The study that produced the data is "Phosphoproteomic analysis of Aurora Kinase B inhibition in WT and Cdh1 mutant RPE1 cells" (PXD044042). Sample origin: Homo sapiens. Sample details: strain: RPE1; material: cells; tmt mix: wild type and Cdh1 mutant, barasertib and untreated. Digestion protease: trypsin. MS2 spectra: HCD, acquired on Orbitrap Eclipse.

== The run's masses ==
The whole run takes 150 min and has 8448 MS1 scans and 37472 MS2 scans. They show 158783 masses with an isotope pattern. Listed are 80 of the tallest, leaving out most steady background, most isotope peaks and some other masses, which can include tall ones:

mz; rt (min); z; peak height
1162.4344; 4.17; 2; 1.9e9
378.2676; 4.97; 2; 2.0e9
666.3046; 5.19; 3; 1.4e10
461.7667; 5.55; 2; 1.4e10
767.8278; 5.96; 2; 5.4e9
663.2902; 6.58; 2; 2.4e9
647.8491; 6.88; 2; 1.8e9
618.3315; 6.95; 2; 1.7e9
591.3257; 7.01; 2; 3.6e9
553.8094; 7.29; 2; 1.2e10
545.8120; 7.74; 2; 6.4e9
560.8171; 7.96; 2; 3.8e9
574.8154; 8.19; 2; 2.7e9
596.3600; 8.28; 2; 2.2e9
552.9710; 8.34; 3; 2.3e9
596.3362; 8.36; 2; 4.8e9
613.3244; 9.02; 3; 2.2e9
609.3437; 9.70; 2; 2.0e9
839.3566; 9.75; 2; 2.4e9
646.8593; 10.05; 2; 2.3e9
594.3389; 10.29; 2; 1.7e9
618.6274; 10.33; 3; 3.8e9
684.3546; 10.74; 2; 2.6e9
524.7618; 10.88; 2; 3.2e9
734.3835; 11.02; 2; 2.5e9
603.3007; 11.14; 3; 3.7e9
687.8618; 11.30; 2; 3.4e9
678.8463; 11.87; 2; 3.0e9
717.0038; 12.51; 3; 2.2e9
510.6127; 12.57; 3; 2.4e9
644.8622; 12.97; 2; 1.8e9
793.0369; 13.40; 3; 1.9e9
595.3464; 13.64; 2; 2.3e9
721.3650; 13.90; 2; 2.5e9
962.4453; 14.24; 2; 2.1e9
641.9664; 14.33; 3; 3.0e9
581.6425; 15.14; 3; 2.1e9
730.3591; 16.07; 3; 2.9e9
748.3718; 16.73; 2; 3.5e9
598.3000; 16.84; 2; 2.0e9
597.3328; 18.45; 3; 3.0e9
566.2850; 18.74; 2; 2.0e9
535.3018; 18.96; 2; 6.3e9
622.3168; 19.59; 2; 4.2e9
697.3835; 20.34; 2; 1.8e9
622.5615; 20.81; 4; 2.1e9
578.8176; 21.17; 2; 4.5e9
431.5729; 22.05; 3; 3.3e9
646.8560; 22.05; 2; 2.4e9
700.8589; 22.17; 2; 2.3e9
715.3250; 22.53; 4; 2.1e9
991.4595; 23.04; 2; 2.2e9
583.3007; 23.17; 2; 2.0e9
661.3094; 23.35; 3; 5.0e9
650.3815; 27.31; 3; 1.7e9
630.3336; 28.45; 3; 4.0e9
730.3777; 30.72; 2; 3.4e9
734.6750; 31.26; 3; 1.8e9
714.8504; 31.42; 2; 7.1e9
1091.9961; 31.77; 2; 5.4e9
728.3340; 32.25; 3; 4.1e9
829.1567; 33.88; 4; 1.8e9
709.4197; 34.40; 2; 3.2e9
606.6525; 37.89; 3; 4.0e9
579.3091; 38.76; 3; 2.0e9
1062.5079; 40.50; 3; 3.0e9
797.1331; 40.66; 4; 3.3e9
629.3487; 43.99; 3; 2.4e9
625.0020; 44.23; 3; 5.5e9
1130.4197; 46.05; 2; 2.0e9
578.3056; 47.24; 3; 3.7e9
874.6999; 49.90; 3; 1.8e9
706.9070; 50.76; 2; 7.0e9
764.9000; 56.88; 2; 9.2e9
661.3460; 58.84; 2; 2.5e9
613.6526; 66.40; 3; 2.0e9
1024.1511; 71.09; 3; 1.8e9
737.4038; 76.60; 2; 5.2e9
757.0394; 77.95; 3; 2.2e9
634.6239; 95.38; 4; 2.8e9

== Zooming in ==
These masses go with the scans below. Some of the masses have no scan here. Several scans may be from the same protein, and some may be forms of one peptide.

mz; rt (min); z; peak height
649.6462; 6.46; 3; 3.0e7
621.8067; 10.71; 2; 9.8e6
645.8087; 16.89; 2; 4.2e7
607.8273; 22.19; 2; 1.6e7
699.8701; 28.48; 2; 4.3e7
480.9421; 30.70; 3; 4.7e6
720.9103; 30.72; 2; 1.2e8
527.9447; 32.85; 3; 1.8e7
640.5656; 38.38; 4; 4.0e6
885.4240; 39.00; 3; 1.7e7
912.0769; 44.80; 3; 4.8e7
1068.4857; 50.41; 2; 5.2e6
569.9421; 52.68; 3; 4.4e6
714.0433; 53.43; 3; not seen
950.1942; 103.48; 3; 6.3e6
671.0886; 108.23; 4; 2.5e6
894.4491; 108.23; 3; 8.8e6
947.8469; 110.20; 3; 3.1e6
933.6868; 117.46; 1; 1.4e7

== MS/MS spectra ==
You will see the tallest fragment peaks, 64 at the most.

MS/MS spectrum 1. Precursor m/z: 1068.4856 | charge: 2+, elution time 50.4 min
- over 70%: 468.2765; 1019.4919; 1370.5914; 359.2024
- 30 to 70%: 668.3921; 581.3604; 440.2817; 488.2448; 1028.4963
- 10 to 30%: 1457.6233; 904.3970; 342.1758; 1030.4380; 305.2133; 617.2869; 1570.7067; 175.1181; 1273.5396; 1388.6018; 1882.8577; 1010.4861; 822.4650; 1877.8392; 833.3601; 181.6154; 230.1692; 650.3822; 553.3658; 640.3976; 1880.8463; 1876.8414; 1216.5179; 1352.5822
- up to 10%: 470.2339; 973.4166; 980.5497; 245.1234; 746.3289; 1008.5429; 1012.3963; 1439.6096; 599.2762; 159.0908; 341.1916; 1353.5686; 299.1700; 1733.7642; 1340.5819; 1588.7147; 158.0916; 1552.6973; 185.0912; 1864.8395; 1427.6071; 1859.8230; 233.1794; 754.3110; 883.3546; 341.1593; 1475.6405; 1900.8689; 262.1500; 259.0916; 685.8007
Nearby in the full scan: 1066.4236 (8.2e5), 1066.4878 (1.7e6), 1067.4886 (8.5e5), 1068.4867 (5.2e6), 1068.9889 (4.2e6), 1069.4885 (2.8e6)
Top candidate: (tmtpro)-YLSPGWGS(ph)ASEEEPSR
How sure: 99%
From: La-related protein 6 (LARP6, Q9BRS8)
Ion assignments: 158.0916 is y1-NH3, 159.0908 is Imm-W, 175.1181 is y1, 185.0912 is int(SP), 245.1234 is y2-NH3, 259.0916 is int(EE), 262.1500 is y2, 305.2133 is whole tag, 341.1593 is int(PGW), 341.1916 is y3-H2O, 342.1758 is y3-NH3, 359.2024 is y3, 440.2817 is a1, 468.2765 is b1, 470.2339 is y4-H2O, 488.2448 is y4, 553.3658 is a2, 581.3604 is b2, 599.2762 is y5-H2O, 617.2869 is y5, 640.3976 is a3, 650.3822 is b3-H2O, 668.3921 is b3, 685.8007 is y13-H3PO4²⁺, 746.3289 is y6, 822.4650 is b5, 833.3601 is y7, 904.3970 is y8, 973.4166 is y9-H3PO4, 980.5497 is a6, 1008.5429 is b6, 1019.4919 is parent-H3PO4²⁺, 1030.4380 is y10-H3PO4, 1216.5179 is y11-H3PO4, 1273.5396 is y12-H3PO4, 1370.5914 is y13-H3PO4, 1457.6233 is y14-H3PO4, 1570.7067 is y15-H3PO4

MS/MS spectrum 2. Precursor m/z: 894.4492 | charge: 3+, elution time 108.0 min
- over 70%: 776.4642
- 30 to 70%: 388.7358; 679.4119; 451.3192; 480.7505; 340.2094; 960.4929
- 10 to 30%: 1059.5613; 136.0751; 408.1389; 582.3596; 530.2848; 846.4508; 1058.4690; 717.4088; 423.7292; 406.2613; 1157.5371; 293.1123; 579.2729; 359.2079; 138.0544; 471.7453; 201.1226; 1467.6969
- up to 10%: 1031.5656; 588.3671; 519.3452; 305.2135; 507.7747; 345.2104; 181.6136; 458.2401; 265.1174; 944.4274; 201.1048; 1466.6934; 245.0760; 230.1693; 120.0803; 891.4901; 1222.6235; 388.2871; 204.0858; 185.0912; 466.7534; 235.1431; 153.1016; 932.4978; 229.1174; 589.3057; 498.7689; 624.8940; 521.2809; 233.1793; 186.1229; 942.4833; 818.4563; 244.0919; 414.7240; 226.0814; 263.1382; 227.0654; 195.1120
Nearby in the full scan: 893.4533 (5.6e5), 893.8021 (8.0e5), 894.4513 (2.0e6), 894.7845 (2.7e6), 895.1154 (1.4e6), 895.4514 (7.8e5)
Top candidate: (tmtpro)-TLS(ph)EENVYEDILDPPMK(tmtpro)
How sure: 99%
From: DENN domain-containing protein 2A (DENND2A, Q9ULE3)
Ion assignments: 136.0751 is Imm-Y, 195.1120 is int(PP), 201.1226 is int(DI-CO), 226.0814 is int(EN-H2O), 227.0654 is int(ED-H2O), 229.1174 is int(DI), 235.1431 is int(VY-CO), 244.0919 is int(EN), 245.0760 is int(ED), 263.1382 is int(VY), 265.1174 is int(YE-CO), 293.1123 is int(YE), 305.2135 is whole tag, 340.2094 is y3²⁺, 388.7358 is y4²⁺, 406.2613 is b1, 408.1389 is int(YED), 451.3192 is y1, 519.3452 is b2, 582.3596 is y2, 588.3671 is b3-H3PO4, 679.4119 is y3, 717.4088 is b4-H3PO4, 776.4642 is y4, 846.4508 is b5-H3PO4, 891.4901 is y5, 944.4274 is b5, 960.4929 is b6-H3PO4, 1058.4690 is b6, 1059.5613 is b7-H3PO4, 1157.5371 is b7, 1222.6235 is b8-H3PO4, 1466.6934 is b10-H3PO4, 1467.6969 is b10-H3PO4 iso1

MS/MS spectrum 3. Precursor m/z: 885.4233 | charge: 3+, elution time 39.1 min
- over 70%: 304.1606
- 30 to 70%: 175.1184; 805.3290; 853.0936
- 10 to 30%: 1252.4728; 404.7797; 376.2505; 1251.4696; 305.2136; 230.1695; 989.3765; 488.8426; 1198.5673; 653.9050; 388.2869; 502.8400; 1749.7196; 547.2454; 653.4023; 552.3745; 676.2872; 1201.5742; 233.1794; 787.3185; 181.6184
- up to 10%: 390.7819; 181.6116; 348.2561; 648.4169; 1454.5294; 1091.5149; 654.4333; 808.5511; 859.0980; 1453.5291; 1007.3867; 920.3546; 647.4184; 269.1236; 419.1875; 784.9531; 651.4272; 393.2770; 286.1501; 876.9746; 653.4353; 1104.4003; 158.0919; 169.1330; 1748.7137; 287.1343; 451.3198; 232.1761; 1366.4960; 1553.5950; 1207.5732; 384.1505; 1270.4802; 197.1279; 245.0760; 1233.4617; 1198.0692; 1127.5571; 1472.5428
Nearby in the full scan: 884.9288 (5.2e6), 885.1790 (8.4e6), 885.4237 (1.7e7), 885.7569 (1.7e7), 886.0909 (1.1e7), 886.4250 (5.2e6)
Top candidate: (tmtpro)-AK(tmtpro)PVVSDFDS(ph)DEEQDER
How sure: 99%
From: SWI/SNF-related matrix-associated actin-dependent regulator of chromatin subfamily A member 2 (SMARCA2, P51531)
Ion assignments: 158.0919 is y1-NH3, 169.1330 is int(PV-CO), 175.1184 is y1, 197.1279 is int(PV), 245.0760 is int(DE), 286.1501 is y2-H2O, 287.1343 is y2-NH3, 304.1606 is y2, 305.2136 is whole tag, 348.2561 is a1, 376.2505 is b1, 404.7797 is b2²⁺, 419.1875 is y3, 502.8400 is b4²⁺, 547.2454 is y4, 552.3745 is b5²⁺, 653.4023 is b7²⁺, 653.9050 is b7²⁺ iso1, 676.2872 is y5, 787.3185 is y6-H2O, 805.3290 is y6, 808.5511 is b2, 920.3546 is y7, 989.3765 is y8-H3PO4, 1104.4003 is y9-H3PO4, 1251.4696 is y10-H3PO4, 1252.4728 is y10-H3PO4 iso1, 1366.4960 is y11-H3PO4, 1453.5291 is y12-H3PO4, 1454.5294 is y12-H3PO4 iso1, 1748.7137 is y15-H3PO4

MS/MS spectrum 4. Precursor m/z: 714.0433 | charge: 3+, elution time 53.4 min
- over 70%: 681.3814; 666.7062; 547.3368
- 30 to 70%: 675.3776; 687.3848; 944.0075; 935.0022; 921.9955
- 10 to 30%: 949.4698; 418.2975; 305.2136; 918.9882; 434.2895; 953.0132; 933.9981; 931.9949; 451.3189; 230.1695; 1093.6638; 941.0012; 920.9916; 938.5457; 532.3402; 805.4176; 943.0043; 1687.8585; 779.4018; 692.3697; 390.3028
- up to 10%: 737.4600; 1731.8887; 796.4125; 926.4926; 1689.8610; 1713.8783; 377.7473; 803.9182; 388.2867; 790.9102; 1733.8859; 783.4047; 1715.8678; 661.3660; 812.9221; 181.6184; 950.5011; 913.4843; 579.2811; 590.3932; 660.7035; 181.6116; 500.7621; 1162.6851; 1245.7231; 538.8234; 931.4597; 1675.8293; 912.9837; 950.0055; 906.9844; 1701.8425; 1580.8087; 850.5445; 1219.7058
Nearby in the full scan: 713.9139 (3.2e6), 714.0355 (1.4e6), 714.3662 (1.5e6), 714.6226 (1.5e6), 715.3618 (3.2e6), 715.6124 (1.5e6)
Top candidate: (tmtpro)-LNC(cam)STS(ph)PEIFRK(tmtpro)
How sure: 95%
From: La-related protein 6 (LARP6, Q9BRS8)
Ion assignments: 305.2136 is whole tag, 377.7473 is y3²⁺, 390.3028 is a1, 418.2975 is b1, 434.2895 is y4²⁺, 451.3189 is y1, 532.3402 is b2, 538.8234 is y6-NH3²⁺, 547.3368 is y6²⁺, 590.3932 is y2-NH3, 681.3814 is parent-H3PO4³⁺, 692.3697 is b3, 737.4600 is y3-NH3, 779.4018 is b4, 796.4125 is b11-H3PO4²⁺, 812.9221 is y11-H3PO4²⁺, 850.5445 is y4-NH3, 949.4698 is b6-H3PO4, 1093.6638 is y6, 1162.6851 is y7-H3PO4

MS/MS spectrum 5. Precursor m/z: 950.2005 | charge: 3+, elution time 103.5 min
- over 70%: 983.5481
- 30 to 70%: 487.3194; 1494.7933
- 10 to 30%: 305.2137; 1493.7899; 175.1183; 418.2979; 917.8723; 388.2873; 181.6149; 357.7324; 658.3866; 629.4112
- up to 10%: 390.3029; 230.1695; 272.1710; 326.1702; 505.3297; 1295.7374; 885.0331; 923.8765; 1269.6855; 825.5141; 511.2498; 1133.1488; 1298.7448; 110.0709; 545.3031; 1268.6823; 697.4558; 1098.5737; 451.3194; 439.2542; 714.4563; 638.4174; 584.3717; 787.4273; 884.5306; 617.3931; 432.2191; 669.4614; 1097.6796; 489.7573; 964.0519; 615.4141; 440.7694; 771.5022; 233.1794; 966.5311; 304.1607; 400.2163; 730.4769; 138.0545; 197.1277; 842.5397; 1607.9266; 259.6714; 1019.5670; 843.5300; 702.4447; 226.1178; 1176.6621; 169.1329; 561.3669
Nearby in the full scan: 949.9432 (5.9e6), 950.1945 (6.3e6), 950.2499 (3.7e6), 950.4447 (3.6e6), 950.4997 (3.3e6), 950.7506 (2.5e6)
Top candidate: (tmtpro)-IS(ph)PIQK(tmtpro)PQGLDPVEILQER
How sure: 99%
From: SWI/SNF-related matrix-associated actin-dependent regulator of chromatin subfamily A member 2 (SMARCA2, P51531)
Ion assignments: 169.1329 is int(PV-CO), 175.1183 is y1, 197.1277 is int(PV), 226.1178 is int(PQ), 304.1607 is y2, 305.2137 is whole tag, 326.1702 is int(LDP), 390.3029 is a1, 418.2979 is b1, 432.2191 is y3, 439.2542 is int(PVEI), 487.3194 is b2-H3PO4, 511.2498 is int(PQGLD), 545.3031 is y4, 561.3669 is int(QK(tmtpro)), 584.3717 is b3-H3PO4, 629.4112 is b6-H3PO4²⁺, 658.3866 is y5, 697.4558 is b4-H3PO4, 771.5022 is int(PIQK(tmtpro)), 787.4273 is y6, 825.5141 is b5-H3PO4, 884.5306 is b11-H3PO4²⁺, 885.0331 is b11-H3PO4²⁺ iso1, 966.5311 is y8-NH3, 983.5481 is y8, 1098.5737 is y9, 1268.6823 is y11, 1269.6855 is y11 iso1, 1493.7899 is y13, 1494.7933 is y13 iso1

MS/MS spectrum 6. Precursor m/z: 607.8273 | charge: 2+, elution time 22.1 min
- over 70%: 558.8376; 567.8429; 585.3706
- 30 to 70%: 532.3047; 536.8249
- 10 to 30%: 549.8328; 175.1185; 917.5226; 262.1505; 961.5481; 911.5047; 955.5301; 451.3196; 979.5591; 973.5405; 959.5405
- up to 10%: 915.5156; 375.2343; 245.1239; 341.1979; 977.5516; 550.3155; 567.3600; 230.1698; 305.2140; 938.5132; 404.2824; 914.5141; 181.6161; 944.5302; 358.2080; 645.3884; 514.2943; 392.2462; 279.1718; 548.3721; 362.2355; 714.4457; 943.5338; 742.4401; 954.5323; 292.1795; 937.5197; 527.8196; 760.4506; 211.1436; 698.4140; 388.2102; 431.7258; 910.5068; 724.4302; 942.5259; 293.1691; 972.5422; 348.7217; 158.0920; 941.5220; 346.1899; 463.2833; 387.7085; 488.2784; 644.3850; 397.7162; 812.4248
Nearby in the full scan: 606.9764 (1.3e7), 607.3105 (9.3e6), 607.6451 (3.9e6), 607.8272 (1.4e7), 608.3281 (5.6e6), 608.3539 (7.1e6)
Top candidate: (tmtpro)-GTS(ph)PLLSR
How sure: 99%
From: La-related protein 6 (LARP6, Q9BRS8)
Ion assignments: 158.0920 is y1-NH3, 175.1185 is y1, 245.1239 is y2-NH3, 262.1505 is y2, 305.2140 is whole tag, 358.2080 is y3-NH3, 362.2355 is b1, 375.2343 is y3, 463.2833 is b2, 532.3047 is b3-H3PO4, 558.8376 is parent-H3PO4²⁺, 567.3600 is y5-H2O, 585.3706 is y5, 742.4401 is b5-H3PO4

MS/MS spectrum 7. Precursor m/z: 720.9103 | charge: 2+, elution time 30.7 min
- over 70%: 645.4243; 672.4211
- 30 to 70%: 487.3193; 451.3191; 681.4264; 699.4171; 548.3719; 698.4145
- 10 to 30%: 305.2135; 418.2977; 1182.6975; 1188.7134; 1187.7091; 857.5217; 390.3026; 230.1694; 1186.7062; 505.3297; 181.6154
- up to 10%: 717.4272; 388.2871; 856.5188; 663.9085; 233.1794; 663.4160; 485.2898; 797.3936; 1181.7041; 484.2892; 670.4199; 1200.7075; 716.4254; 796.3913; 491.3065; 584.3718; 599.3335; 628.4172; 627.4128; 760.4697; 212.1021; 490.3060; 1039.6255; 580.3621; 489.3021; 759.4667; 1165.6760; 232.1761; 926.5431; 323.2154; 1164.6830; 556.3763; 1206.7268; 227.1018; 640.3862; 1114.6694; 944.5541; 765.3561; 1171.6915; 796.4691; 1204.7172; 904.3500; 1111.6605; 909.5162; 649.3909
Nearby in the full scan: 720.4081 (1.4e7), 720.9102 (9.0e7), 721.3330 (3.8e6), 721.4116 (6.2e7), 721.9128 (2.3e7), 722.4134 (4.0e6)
Top candidate: (tmtpro)-LS(ph)PNPPK(tmtpro)
How sure: 99%
From: SWI/SNF-related matrix-associated actin-dependent regulator of chromatin subfamily A member 2 (SMARCA2, P51531)
Ion assignments: 305.2135 is whole tag, 390.3026 is a1, 418.2977 is b1, 451.3191 is y1, 487.3193 is b2-H3PO4, 548.3719 is y2, 584.3718 is b3-H3PO4, 627.4128 is y3-H2O, 645.4243 is y3, 698.4145 is b4-H3PO4, 759.4667 is y4, 796.3913 is b4, 856.5188 is y5

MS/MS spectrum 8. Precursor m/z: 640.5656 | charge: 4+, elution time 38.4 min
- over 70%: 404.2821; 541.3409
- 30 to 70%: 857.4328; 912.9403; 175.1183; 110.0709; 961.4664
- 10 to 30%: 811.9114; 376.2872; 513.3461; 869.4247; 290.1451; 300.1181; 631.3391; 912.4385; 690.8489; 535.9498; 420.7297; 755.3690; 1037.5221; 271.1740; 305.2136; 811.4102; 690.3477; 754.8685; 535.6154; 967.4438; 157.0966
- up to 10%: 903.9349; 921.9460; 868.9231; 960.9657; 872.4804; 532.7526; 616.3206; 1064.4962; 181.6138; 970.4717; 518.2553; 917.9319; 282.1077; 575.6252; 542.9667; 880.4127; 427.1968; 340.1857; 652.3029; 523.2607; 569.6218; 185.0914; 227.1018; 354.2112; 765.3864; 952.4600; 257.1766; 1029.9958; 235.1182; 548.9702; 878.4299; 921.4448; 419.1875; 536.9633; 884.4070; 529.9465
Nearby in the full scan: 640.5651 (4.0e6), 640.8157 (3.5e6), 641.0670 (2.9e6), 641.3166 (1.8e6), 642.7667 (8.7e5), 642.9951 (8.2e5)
Top candidate: (tmtpro)-VHPSDLEGREPT(ph)PELVEDR
How sure: 99%
From: DENN domain-containing protein 2A (DENND2A, Q9ULE3)
Ion assignments: 110.0709 is Imm-H, 157.0966 is int(PS-CO), 175.1183 is y1, 185.0914 is int(PS), 227.1018 is int(EP), 235.1182 is int(HP), 271.1740 is b2²⁺, 282.1077 is int(PSD-H2O), 290.1451 is y2, 300.1181 is int(PSD), 305.2136 is whole tag, 340.1857 is int(PEL), 354.2112 is b4-H2O²⁺, 376.2872 is a1, 404.2821 is b1, 419.1875 is y3, 420.7297 is b5²⁺, 513.3461 is a2, 518.2553 is y4, 541.3409 is b2, 631.3391 is y5, 690.3477 is y12-H3PO4²⁺, 690.8489 is y12-H3PO4²⁺ iso1, 754.8685 is y13-H3PO4²⁺, 755.3690 is y13-H3PO4²⁺ iso1, 811.4102 is y14-H3PO4²⁺, 857.4328 is y7, 868.9231 is y15-H3PO4²⁺, 912.4385 is y16-H3PO4²⁺, 960.9657 is y17-H3PO4²⁺, 1037.5221 is y9-H3PO4

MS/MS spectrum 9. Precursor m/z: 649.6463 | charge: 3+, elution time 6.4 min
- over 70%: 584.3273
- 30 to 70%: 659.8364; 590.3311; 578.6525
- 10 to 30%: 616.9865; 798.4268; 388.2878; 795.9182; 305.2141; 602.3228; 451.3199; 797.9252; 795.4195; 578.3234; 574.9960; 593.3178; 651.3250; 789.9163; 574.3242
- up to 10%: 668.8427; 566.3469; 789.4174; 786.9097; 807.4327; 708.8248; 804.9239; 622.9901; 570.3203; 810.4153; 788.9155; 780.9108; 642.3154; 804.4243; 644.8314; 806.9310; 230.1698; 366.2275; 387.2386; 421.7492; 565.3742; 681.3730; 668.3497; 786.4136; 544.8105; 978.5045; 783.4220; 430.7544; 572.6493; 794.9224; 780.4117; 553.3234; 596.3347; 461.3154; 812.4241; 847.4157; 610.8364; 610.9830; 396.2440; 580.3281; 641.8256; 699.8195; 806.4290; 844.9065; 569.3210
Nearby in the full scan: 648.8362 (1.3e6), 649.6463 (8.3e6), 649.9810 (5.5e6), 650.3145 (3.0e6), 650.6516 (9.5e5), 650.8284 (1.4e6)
Top candidate: (tmtpro)-RS(ph)SRS(ph)VEDDK(tmtpro)
How sure: 55%
Also possible: (tmtpro)-RSS(ph)RS(ph)VEDDK(tmtpro) (confidence 30%); anything else (confidence 15%)
From: Dual specificity protein kinase CLK3 (CLK3, P49761)
Ion assignments, taking the likeliest candidate: 305.2141 is whole tag, 387.2386 is b4-H3PO4²⁺, 451.3199 is y1, 461.3154 is b1, 566.3469 is y2, 616.9865 is parent-H3PO4³⁺, 681.3730 is y3, 699.8195 is b9-H3PO4²⁺, 810.4153 is y4, 978.5045 is y6-H3PO4

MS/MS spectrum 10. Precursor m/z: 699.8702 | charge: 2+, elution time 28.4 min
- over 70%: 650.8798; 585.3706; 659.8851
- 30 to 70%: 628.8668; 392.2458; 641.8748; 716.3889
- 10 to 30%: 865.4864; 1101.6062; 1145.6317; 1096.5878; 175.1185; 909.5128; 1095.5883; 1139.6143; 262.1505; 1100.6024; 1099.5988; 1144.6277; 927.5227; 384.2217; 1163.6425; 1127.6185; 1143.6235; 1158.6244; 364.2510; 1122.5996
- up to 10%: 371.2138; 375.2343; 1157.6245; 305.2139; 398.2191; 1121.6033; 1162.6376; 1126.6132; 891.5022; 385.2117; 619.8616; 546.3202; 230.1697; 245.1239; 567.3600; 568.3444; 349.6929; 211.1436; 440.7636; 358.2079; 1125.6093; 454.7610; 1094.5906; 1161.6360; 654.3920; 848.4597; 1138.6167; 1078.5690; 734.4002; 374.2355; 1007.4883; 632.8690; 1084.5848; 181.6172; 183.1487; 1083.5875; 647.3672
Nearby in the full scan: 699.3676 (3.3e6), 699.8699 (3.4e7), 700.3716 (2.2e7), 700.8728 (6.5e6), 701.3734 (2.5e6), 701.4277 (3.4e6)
Compared with scan 6, this peptide measures about 184.09 Da heavier. Recurring here: that scan's y1, y2, y3 and y5. Moved by the same mass: that scan's b1 to 546.3202 (b3 here), b2 to 647.3672 (b4 here).
Top candidate: (tmtpro)-SPGTS(ph)PLLSR
How sure: 99%
From: La-related protein 6 (LARP6, Q9BRS8)
Ion assignments: 175.1185 is y1, 183.1487 is int(PL-CO), 211.1436 is int(PL), 245.1239 is y2-NH3, 262.1505 is y2, 305.2139 is whole tag, 358.2079 is y3-NH3, 364.2510 is a1, 375.2343 is y3, 392.2458 is b1, 546.3202 is b3, 567.3600 is y5-H2O, 568.3444 is y5-NH3, 585.3706 is y5, 647.3672 is b4, 650.8798 is parent-H3PO4²⁺, 654.3920 is y6-H3PO4, 716.3889 is b5-H3PO4, 909.5128 is y9-H3PO4, 1007.4883 is y9

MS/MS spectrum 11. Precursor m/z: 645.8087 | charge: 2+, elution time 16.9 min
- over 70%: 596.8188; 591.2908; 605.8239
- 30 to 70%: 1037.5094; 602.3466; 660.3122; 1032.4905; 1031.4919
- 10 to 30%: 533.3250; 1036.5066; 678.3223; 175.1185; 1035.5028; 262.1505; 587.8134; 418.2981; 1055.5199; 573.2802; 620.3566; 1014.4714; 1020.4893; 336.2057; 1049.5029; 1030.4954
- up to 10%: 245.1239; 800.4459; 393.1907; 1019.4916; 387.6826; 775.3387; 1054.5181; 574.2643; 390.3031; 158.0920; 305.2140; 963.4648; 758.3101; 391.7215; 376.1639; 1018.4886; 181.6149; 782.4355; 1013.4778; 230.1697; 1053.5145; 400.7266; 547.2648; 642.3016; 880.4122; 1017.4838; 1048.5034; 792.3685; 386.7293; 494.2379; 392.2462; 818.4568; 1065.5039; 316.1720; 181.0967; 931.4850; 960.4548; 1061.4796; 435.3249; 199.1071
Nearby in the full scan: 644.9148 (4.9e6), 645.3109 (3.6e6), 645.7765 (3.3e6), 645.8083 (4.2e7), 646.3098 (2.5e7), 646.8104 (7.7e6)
Top candidate: (tmtpro)-LDS(ph)PTMSR
How sure: 99%
From: Sodium/hydrogen exchanger 1 (SLC9A1, P19634)
Ion assignments: 158.0920 is y1-NH3, 175.1185 is y1, 181.0967 is int(PT-H2O), 199.1071 is int(PT), 245.1239 is y2-NH3, 262.1505 is y2, 305.2140 is whole tag, 376.1639 is y3-NH3, 390.3031 is a1, 393.1907 is y3, 418.2981 is b1, 494.2379 is y4, 533.3250 is b2, 573.2802 is y5-H2O, 574.2643 is y5-NH3, 591.2908 is y5, 596.8188 is parent-H3PO4²⁺, 602.3466 is b3-H3PO4, 660.3122 is y6-H3PO4, 775.3387 is y7-H3PO4, 800.4459 is b5-H3PO4, 880.4122 is b5-H2O, 931.4850 is b6-H3PO4

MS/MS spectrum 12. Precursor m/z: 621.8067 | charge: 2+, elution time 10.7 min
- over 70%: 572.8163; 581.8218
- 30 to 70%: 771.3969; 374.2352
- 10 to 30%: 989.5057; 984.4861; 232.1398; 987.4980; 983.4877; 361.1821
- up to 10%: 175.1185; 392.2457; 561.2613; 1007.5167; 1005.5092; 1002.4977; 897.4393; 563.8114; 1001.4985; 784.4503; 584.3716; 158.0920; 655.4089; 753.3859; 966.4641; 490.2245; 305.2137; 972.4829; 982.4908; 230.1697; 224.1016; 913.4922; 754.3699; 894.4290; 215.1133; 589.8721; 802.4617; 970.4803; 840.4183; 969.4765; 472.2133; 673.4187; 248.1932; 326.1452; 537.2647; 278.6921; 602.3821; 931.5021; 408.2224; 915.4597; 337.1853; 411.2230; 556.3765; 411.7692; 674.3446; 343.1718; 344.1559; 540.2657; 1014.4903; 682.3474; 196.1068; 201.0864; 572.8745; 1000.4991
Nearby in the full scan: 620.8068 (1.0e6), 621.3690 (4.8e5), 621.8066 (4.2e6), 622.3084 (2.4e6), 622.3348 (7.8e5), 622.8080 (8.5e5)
Top candidate: (tmtpro)-S(ph)PLAEEGR
How sure: 99%
From: La-related protein 6 (LARP6, Q9BRS8)
Ion assignments: 158.0920 is y1-NH3, 175.1185 is y1, 201.0864 is int(AE), 215.1133 is y2-NH3, 232.1398 is y2, 305.2137 is whole tag, 343.1718 is y3-H2O, 344.1559 is y3-NH3, 361.1821 is y3, 411.2230 is int(PLAE), 472.2133 is b1, 490.2245 is y4, 540.2657 is int(PLAEE), 561.2613 is y5, 572.8163 is parent-H3PO4²⁺, 584.3716 is b3-H3PO4, 655.4089 is b4-H3PO4, 674.3446 is y6, 682.3474 is b3, 753.3859 is b4, 754.3699 is y7-NH3, 771.3969 is y7, 784.4503 is b5-H3PO4, 913.4922 is b6-H3PO4

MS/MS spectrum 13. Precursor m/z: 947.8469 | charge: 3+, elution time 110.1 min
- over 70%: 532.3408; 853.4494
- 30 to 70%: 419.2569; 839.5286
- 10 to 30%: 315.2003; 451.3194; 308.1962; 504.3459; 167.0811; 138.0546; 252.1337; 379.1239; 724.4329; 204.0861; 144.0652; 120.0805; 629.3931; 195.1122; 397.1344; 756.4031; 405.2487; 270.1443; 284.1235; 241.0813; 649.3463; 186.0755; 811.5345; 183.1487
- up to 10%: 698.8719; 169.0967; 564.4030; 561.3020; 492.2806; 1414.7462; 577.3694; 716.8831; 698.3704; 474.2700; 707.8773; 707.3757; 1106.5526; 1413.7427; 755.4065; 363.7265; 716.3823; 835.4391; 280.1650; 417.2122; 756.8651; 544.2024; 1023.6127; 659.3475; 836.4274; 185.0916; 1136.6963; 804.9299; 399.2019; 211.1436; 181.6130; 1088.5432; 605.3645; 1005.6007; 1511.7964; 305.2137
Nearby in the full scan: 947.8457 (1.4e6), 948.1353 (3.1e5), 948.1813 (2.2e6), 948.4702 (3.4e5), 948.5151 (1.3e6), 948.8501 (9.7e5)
Top candidate: (tmtpro)-NLPPLPSLPPPPLPSS(ph)PPPSSVNR
How sure: 75%
Also possible: (tmtpro)-NLPPLPSLPPPPLPS(ph)SPPPSSVNR (confidence 15%)
From: DENN domain-containing protein 2A (DENND2A, Q9ULE3)
Ion assignments, taking the likeliest candidate: 167.0811 is int(PS-H2O), 183.1487 is int(LP-CO), 185.0916 is int(PS), 195.1122 is int(PP), 211.1436 is int(LP), 305.2137 is whole tag, 308.1962 is int(LPP), 405.2487 is int(PPLP), 419.2569 is b1, 492.2806 is int(PPLPS), 504.3459 is a2, 532.3408 is b2, 605.3645 is int(PPLPSL), 629.3931 is b3, 659.3475 is y6, 707.3757 is y14-H3PO4²⁺, 707.8773 is y14-H3PO4²⁺ iso1, 756.4031 is y7, 811.5345 is a5, 835.4391 is y8-H2O, 836.4274 is y8-NH3, 839.5286 is b5, 853.4494 is y8, 1005.6007 is b7-H2O, 1023.6127 is b7, 1106.5526 is y11-H3PO4, 1136.6963 is b8, 1413.7427 is y14-H3PO4, 1414.7462 is y14-H3PO4 iso1

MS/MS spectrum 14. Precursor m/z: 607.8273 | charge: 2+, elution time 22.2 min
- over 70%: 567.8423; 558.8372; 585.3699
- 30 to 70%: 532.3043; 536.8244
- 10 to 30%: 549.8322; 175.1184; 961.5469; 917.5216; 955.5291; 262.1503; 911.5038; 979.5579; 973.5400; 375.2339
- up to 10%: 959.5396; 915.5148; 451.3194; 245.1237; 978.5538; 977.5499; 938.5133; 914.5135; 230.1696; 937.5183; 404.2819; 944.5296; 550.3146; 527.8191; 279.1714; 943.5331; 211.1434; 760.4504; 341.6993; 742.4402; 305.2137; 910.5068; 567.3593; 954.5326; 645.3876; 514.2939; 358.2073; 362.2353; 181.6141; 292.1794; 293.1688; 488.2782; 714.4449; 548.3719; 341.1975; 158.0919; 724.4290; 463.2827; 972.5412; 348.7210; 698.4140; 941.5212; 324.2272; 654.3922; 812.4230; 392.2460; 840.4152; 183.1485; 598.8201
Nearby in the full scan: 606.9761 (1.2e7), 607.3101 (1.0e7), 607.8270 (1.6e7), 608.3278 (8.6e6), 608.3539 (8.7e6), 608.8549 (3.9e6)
Same precursor as scan 6 and at about the same time. Shared peaks include that scan's b1, b2, y1, y2, y3 and y5.
Top candidate: (tmtpro)-GTS(ph)PLLSR
How sure: 99%
From: La-related protein 6 (LARP6, Q9BRS8)
Ion assignments: 158.0919 is y1-NH3, 175.1184 is y1, 245.1237 is y2-NH3, 262.1503 is y2, 305.2137 is whole tag, 324.2272 is int(PLL), 358.2073 is y3-NH3, 362.2353 is b1, 375.2339 is y3, 463.2827 is b2, 532.3043 is b3-H3PO4, 558.8372 is parent-H3PO4²⁺, 567.3593 is y5-H2O, 585.3699 is y5, 598.8201 is parent-H2O²⁺, 654.3922 is y6-H3PO4, 742.4402 is b5-H3PO4, 812.4230 is a5, 840.4152 is b5

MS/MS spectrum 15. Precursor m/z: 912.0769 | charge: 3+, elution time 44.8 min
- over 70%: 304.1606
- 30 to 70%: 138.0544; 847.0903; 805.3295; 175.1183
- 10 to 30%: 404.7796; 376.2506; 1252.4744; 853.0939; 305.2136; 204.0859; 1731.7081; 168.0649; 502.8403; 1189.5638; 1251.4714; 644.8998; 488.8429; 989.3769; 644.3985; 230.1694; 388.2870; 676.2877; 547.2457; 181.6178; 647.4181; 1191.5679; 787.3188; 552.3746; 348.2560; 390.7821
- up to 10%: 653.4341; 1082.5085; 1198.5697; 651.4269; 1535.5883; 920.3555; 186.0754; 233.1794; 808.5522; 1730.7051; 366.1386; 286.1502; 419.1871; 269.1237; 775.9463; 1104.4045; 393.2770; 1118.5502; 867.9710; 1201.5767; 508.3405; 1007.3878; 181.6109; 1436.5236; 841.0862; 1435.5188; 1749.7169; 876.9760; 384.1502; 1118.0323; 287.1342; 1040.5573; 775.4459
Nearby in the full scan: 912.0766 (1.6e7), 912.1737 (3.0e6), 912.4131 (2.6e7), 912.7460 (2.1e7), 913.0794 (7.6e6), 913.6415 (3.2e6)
Compared with scan 3, the neutral mass is about 79.96 Da heavier. Shared peaks include scan 3's b5²⁺, y1, y2, y3, y4, y5, y6 and y7.
Top candidate: (tmtpro)-AK(tmtpro)PVVS(ph)DFDS(ph)DEEQDER
How sure: 99%
From: SWI/SNF-related matrix-associated actin-dependent regulator of chromatin subfamily A member 2 (SMARCA2, P51531)
Ion assignments: 175.1183 is y1, 286.1502 is y2-H2O, 287.1342 is y2-NH3, 304.1606 is y2, 305.2136 is whole tag, 348.2560 is a1, 366.1386 is int(VVS(ph)), 376.2506 is b1, 404.7796 is b2²⁺, 419.1871 is y3, 502.8403 is b4²⁺, 547.2457 is y4, 552.3746 is b5²⁺, 644.3985 is b7-H3PO4²⁺, 644.8998 is b7-H3PO4²⁺ iso1, 676.2877 is y5, 775.4459 is b9-H3PO4²⁺, 775.9463 is b9-H3PO4²⁺ iso1, 787.3188 is y6-H2O, 805.3295 is y6, 808.5522 is b2, 920.3555 is y7, 989.3769 is y8-H3PO4, 1104.4045 is y9-H3PO4, 1251.4714 is y10-H3PO4, 1252.4744 is y10-H3PO4 iso1

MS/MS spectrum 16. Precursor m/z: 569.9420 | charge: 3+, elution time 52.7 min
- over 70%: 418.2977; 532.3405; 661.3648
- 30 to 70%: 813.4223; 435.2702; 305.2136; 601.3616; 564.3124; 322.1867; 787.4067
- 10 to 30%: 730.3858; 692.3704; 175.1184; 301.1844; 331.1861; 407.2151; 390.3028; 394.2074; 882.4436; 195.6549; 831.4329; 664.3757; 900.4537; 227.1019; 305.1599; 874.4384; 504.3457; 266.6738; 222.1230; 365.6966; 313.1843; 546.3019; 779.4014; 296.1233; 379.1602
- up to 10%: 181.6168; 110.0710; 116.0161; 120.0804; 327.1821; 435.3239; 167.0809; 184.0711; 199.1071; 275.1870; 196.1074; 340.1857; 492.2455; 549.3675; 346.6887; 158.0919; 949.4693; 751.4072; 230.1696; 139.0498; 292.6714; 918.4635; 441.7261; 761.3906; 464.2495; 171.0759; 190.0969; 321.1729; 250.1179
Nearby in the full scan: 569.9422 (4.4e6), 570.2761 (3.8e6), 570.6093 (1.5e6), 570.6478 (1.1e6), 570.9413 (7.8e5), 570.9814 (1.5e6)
Relative to scan 4, the neutral mass is about 432.30 Da lighter. The peaks in common include scan 4's b1, b2, b3 and b4. Shifted by that mass, divided by the ion's charge: that scan's y6 to 661.3648 (y5 here), y6²⁺ to 331.1861 (y5²⁺ here).
Top candidate: (tmtpro)-LNC(cam)STS(ph)PEIFR
How sure: 98%
From: La-related protein 6 (LARP6, Q9BRS8)
Ion assignments: 120.0804 is Imm-F, 158.0919 is y1-NH3, 175.1184 is y1, 199.1071 is int(PE-CO), 227.1019 is int(PE), 305.1599 is y2-NH3, 305.2136 is whole tag, 322.1867 is y2, 331.1861 is y5²⁺, 340.1857 is int(PEI), 365.6966 is y6-H3PO4²⁺, 390.3028 is a1, 418.2977 is b1, 435.2702 is y3, 504.3457 is a2, 532.3405 is b2, 546.3019 is y4-H2O, 564.3124 is y4, 661.3648 is y5, 664.3757 is a3, 692.3704 is b3, 730.3858 is y6-H3PO4, 751.4072 is a4, 761.3906 is b4-H2O, 779.4014 is b4, 831.4329 is y7-H3PO4, 918.4635 is y8-H3PO4, 949.4693 is b6-H3PO4

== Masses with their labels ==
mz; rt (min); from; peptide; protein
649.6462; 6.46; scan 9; (tmtpro)-RS(ph)SRS(ph)VEDDK(tmtpro) (site uncertain); CLK3
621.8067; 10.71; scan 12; (tmtpro)-S(ph)PLAEEGR; LARP6
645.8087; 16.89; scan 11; (tmtpro)-LDS(ph)PTMSR; SLC9A1
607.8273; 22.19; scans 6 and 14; (tmtpro)-GTS(ph)PLLSR; LARP6
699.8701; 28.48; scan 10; (tmtpro)-SPGTS(ph)PLLSR; LARP6
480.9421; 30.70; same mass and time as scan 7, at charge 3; (tmtpro)-LS(ph)PNPPK(tmtpro); SMARCA2
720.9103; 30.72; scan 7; (tmtpro)-LS(ph)PNPPK(tmtpro); SMARCA2
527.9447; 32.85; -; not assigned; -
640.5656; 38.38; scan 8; (tmtpro)-VHPSDLEGREPT(ph)PELVEDR; DENND2A
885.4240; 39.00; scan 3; (tmtpro)-AK(tmtpro)PVVSDFDS(ph)DEEQDER; SMARCA2
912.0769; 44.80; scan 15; (tmtpro)-AK(tmtpro)PVVS(ph)DFDS(ph)DEEQDER; SMARCA2
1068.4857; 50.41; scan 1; (tmtpro)-YLSPGWGS(ph)ASEEEPSR; LARP6
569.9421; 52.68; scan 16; (tmtpro)-LNC(cam)STS(ph)PEIFR; LARP6
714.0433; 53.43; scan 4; (tmtpro)-LNC(cam)STS(ph)PEIFRK(tmtpro); LARP6
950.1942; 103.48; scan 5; (tmtpro)-IS(ph)PIQK(tmtpro)PQGLDPVEILQER; SMARCA2
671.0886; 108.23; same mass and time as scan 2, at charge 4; (tmtpro)-TLS(ph)EENVYEDILDPPMK(tmtpro); DENND2A
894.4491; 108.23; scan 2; (tmtpro)-TLS(ph)EENVYEDILDPPMK(tmtpro); DENND2A
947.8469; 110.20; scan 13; (tmtpro)-NLPPLPSLPPPPLPSS(ph)PPPSSVNR (site uncertain); DENND2A
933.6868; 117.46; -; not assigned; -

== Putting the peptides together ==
- Scans 1, 4, 6, 10, 12, 14 and 16: 6 peptides of La-related protein 6 (LARP6, Q9BRS8). These scans cover residues 49-64, 396-415 and 447-456 of its 491 residues.
- Scans 2, 8 and 13: 3 peptides of DENN domain-containing protein 2A (DENND2A, Q9ULE3). These scans cover residues 217-235, 295-318 and 363-379 of its 1009 residues.
- Scans 3, 5, 7 and 15: 3 peptides of SWI/SNF-related matrix-associated actin-dependent regulator of chromatin subfamily A member 2 (SMARCA2, P51531). These scans cover residues 328-346, 1376-1382 and 1563-1579 of its 1590 residues.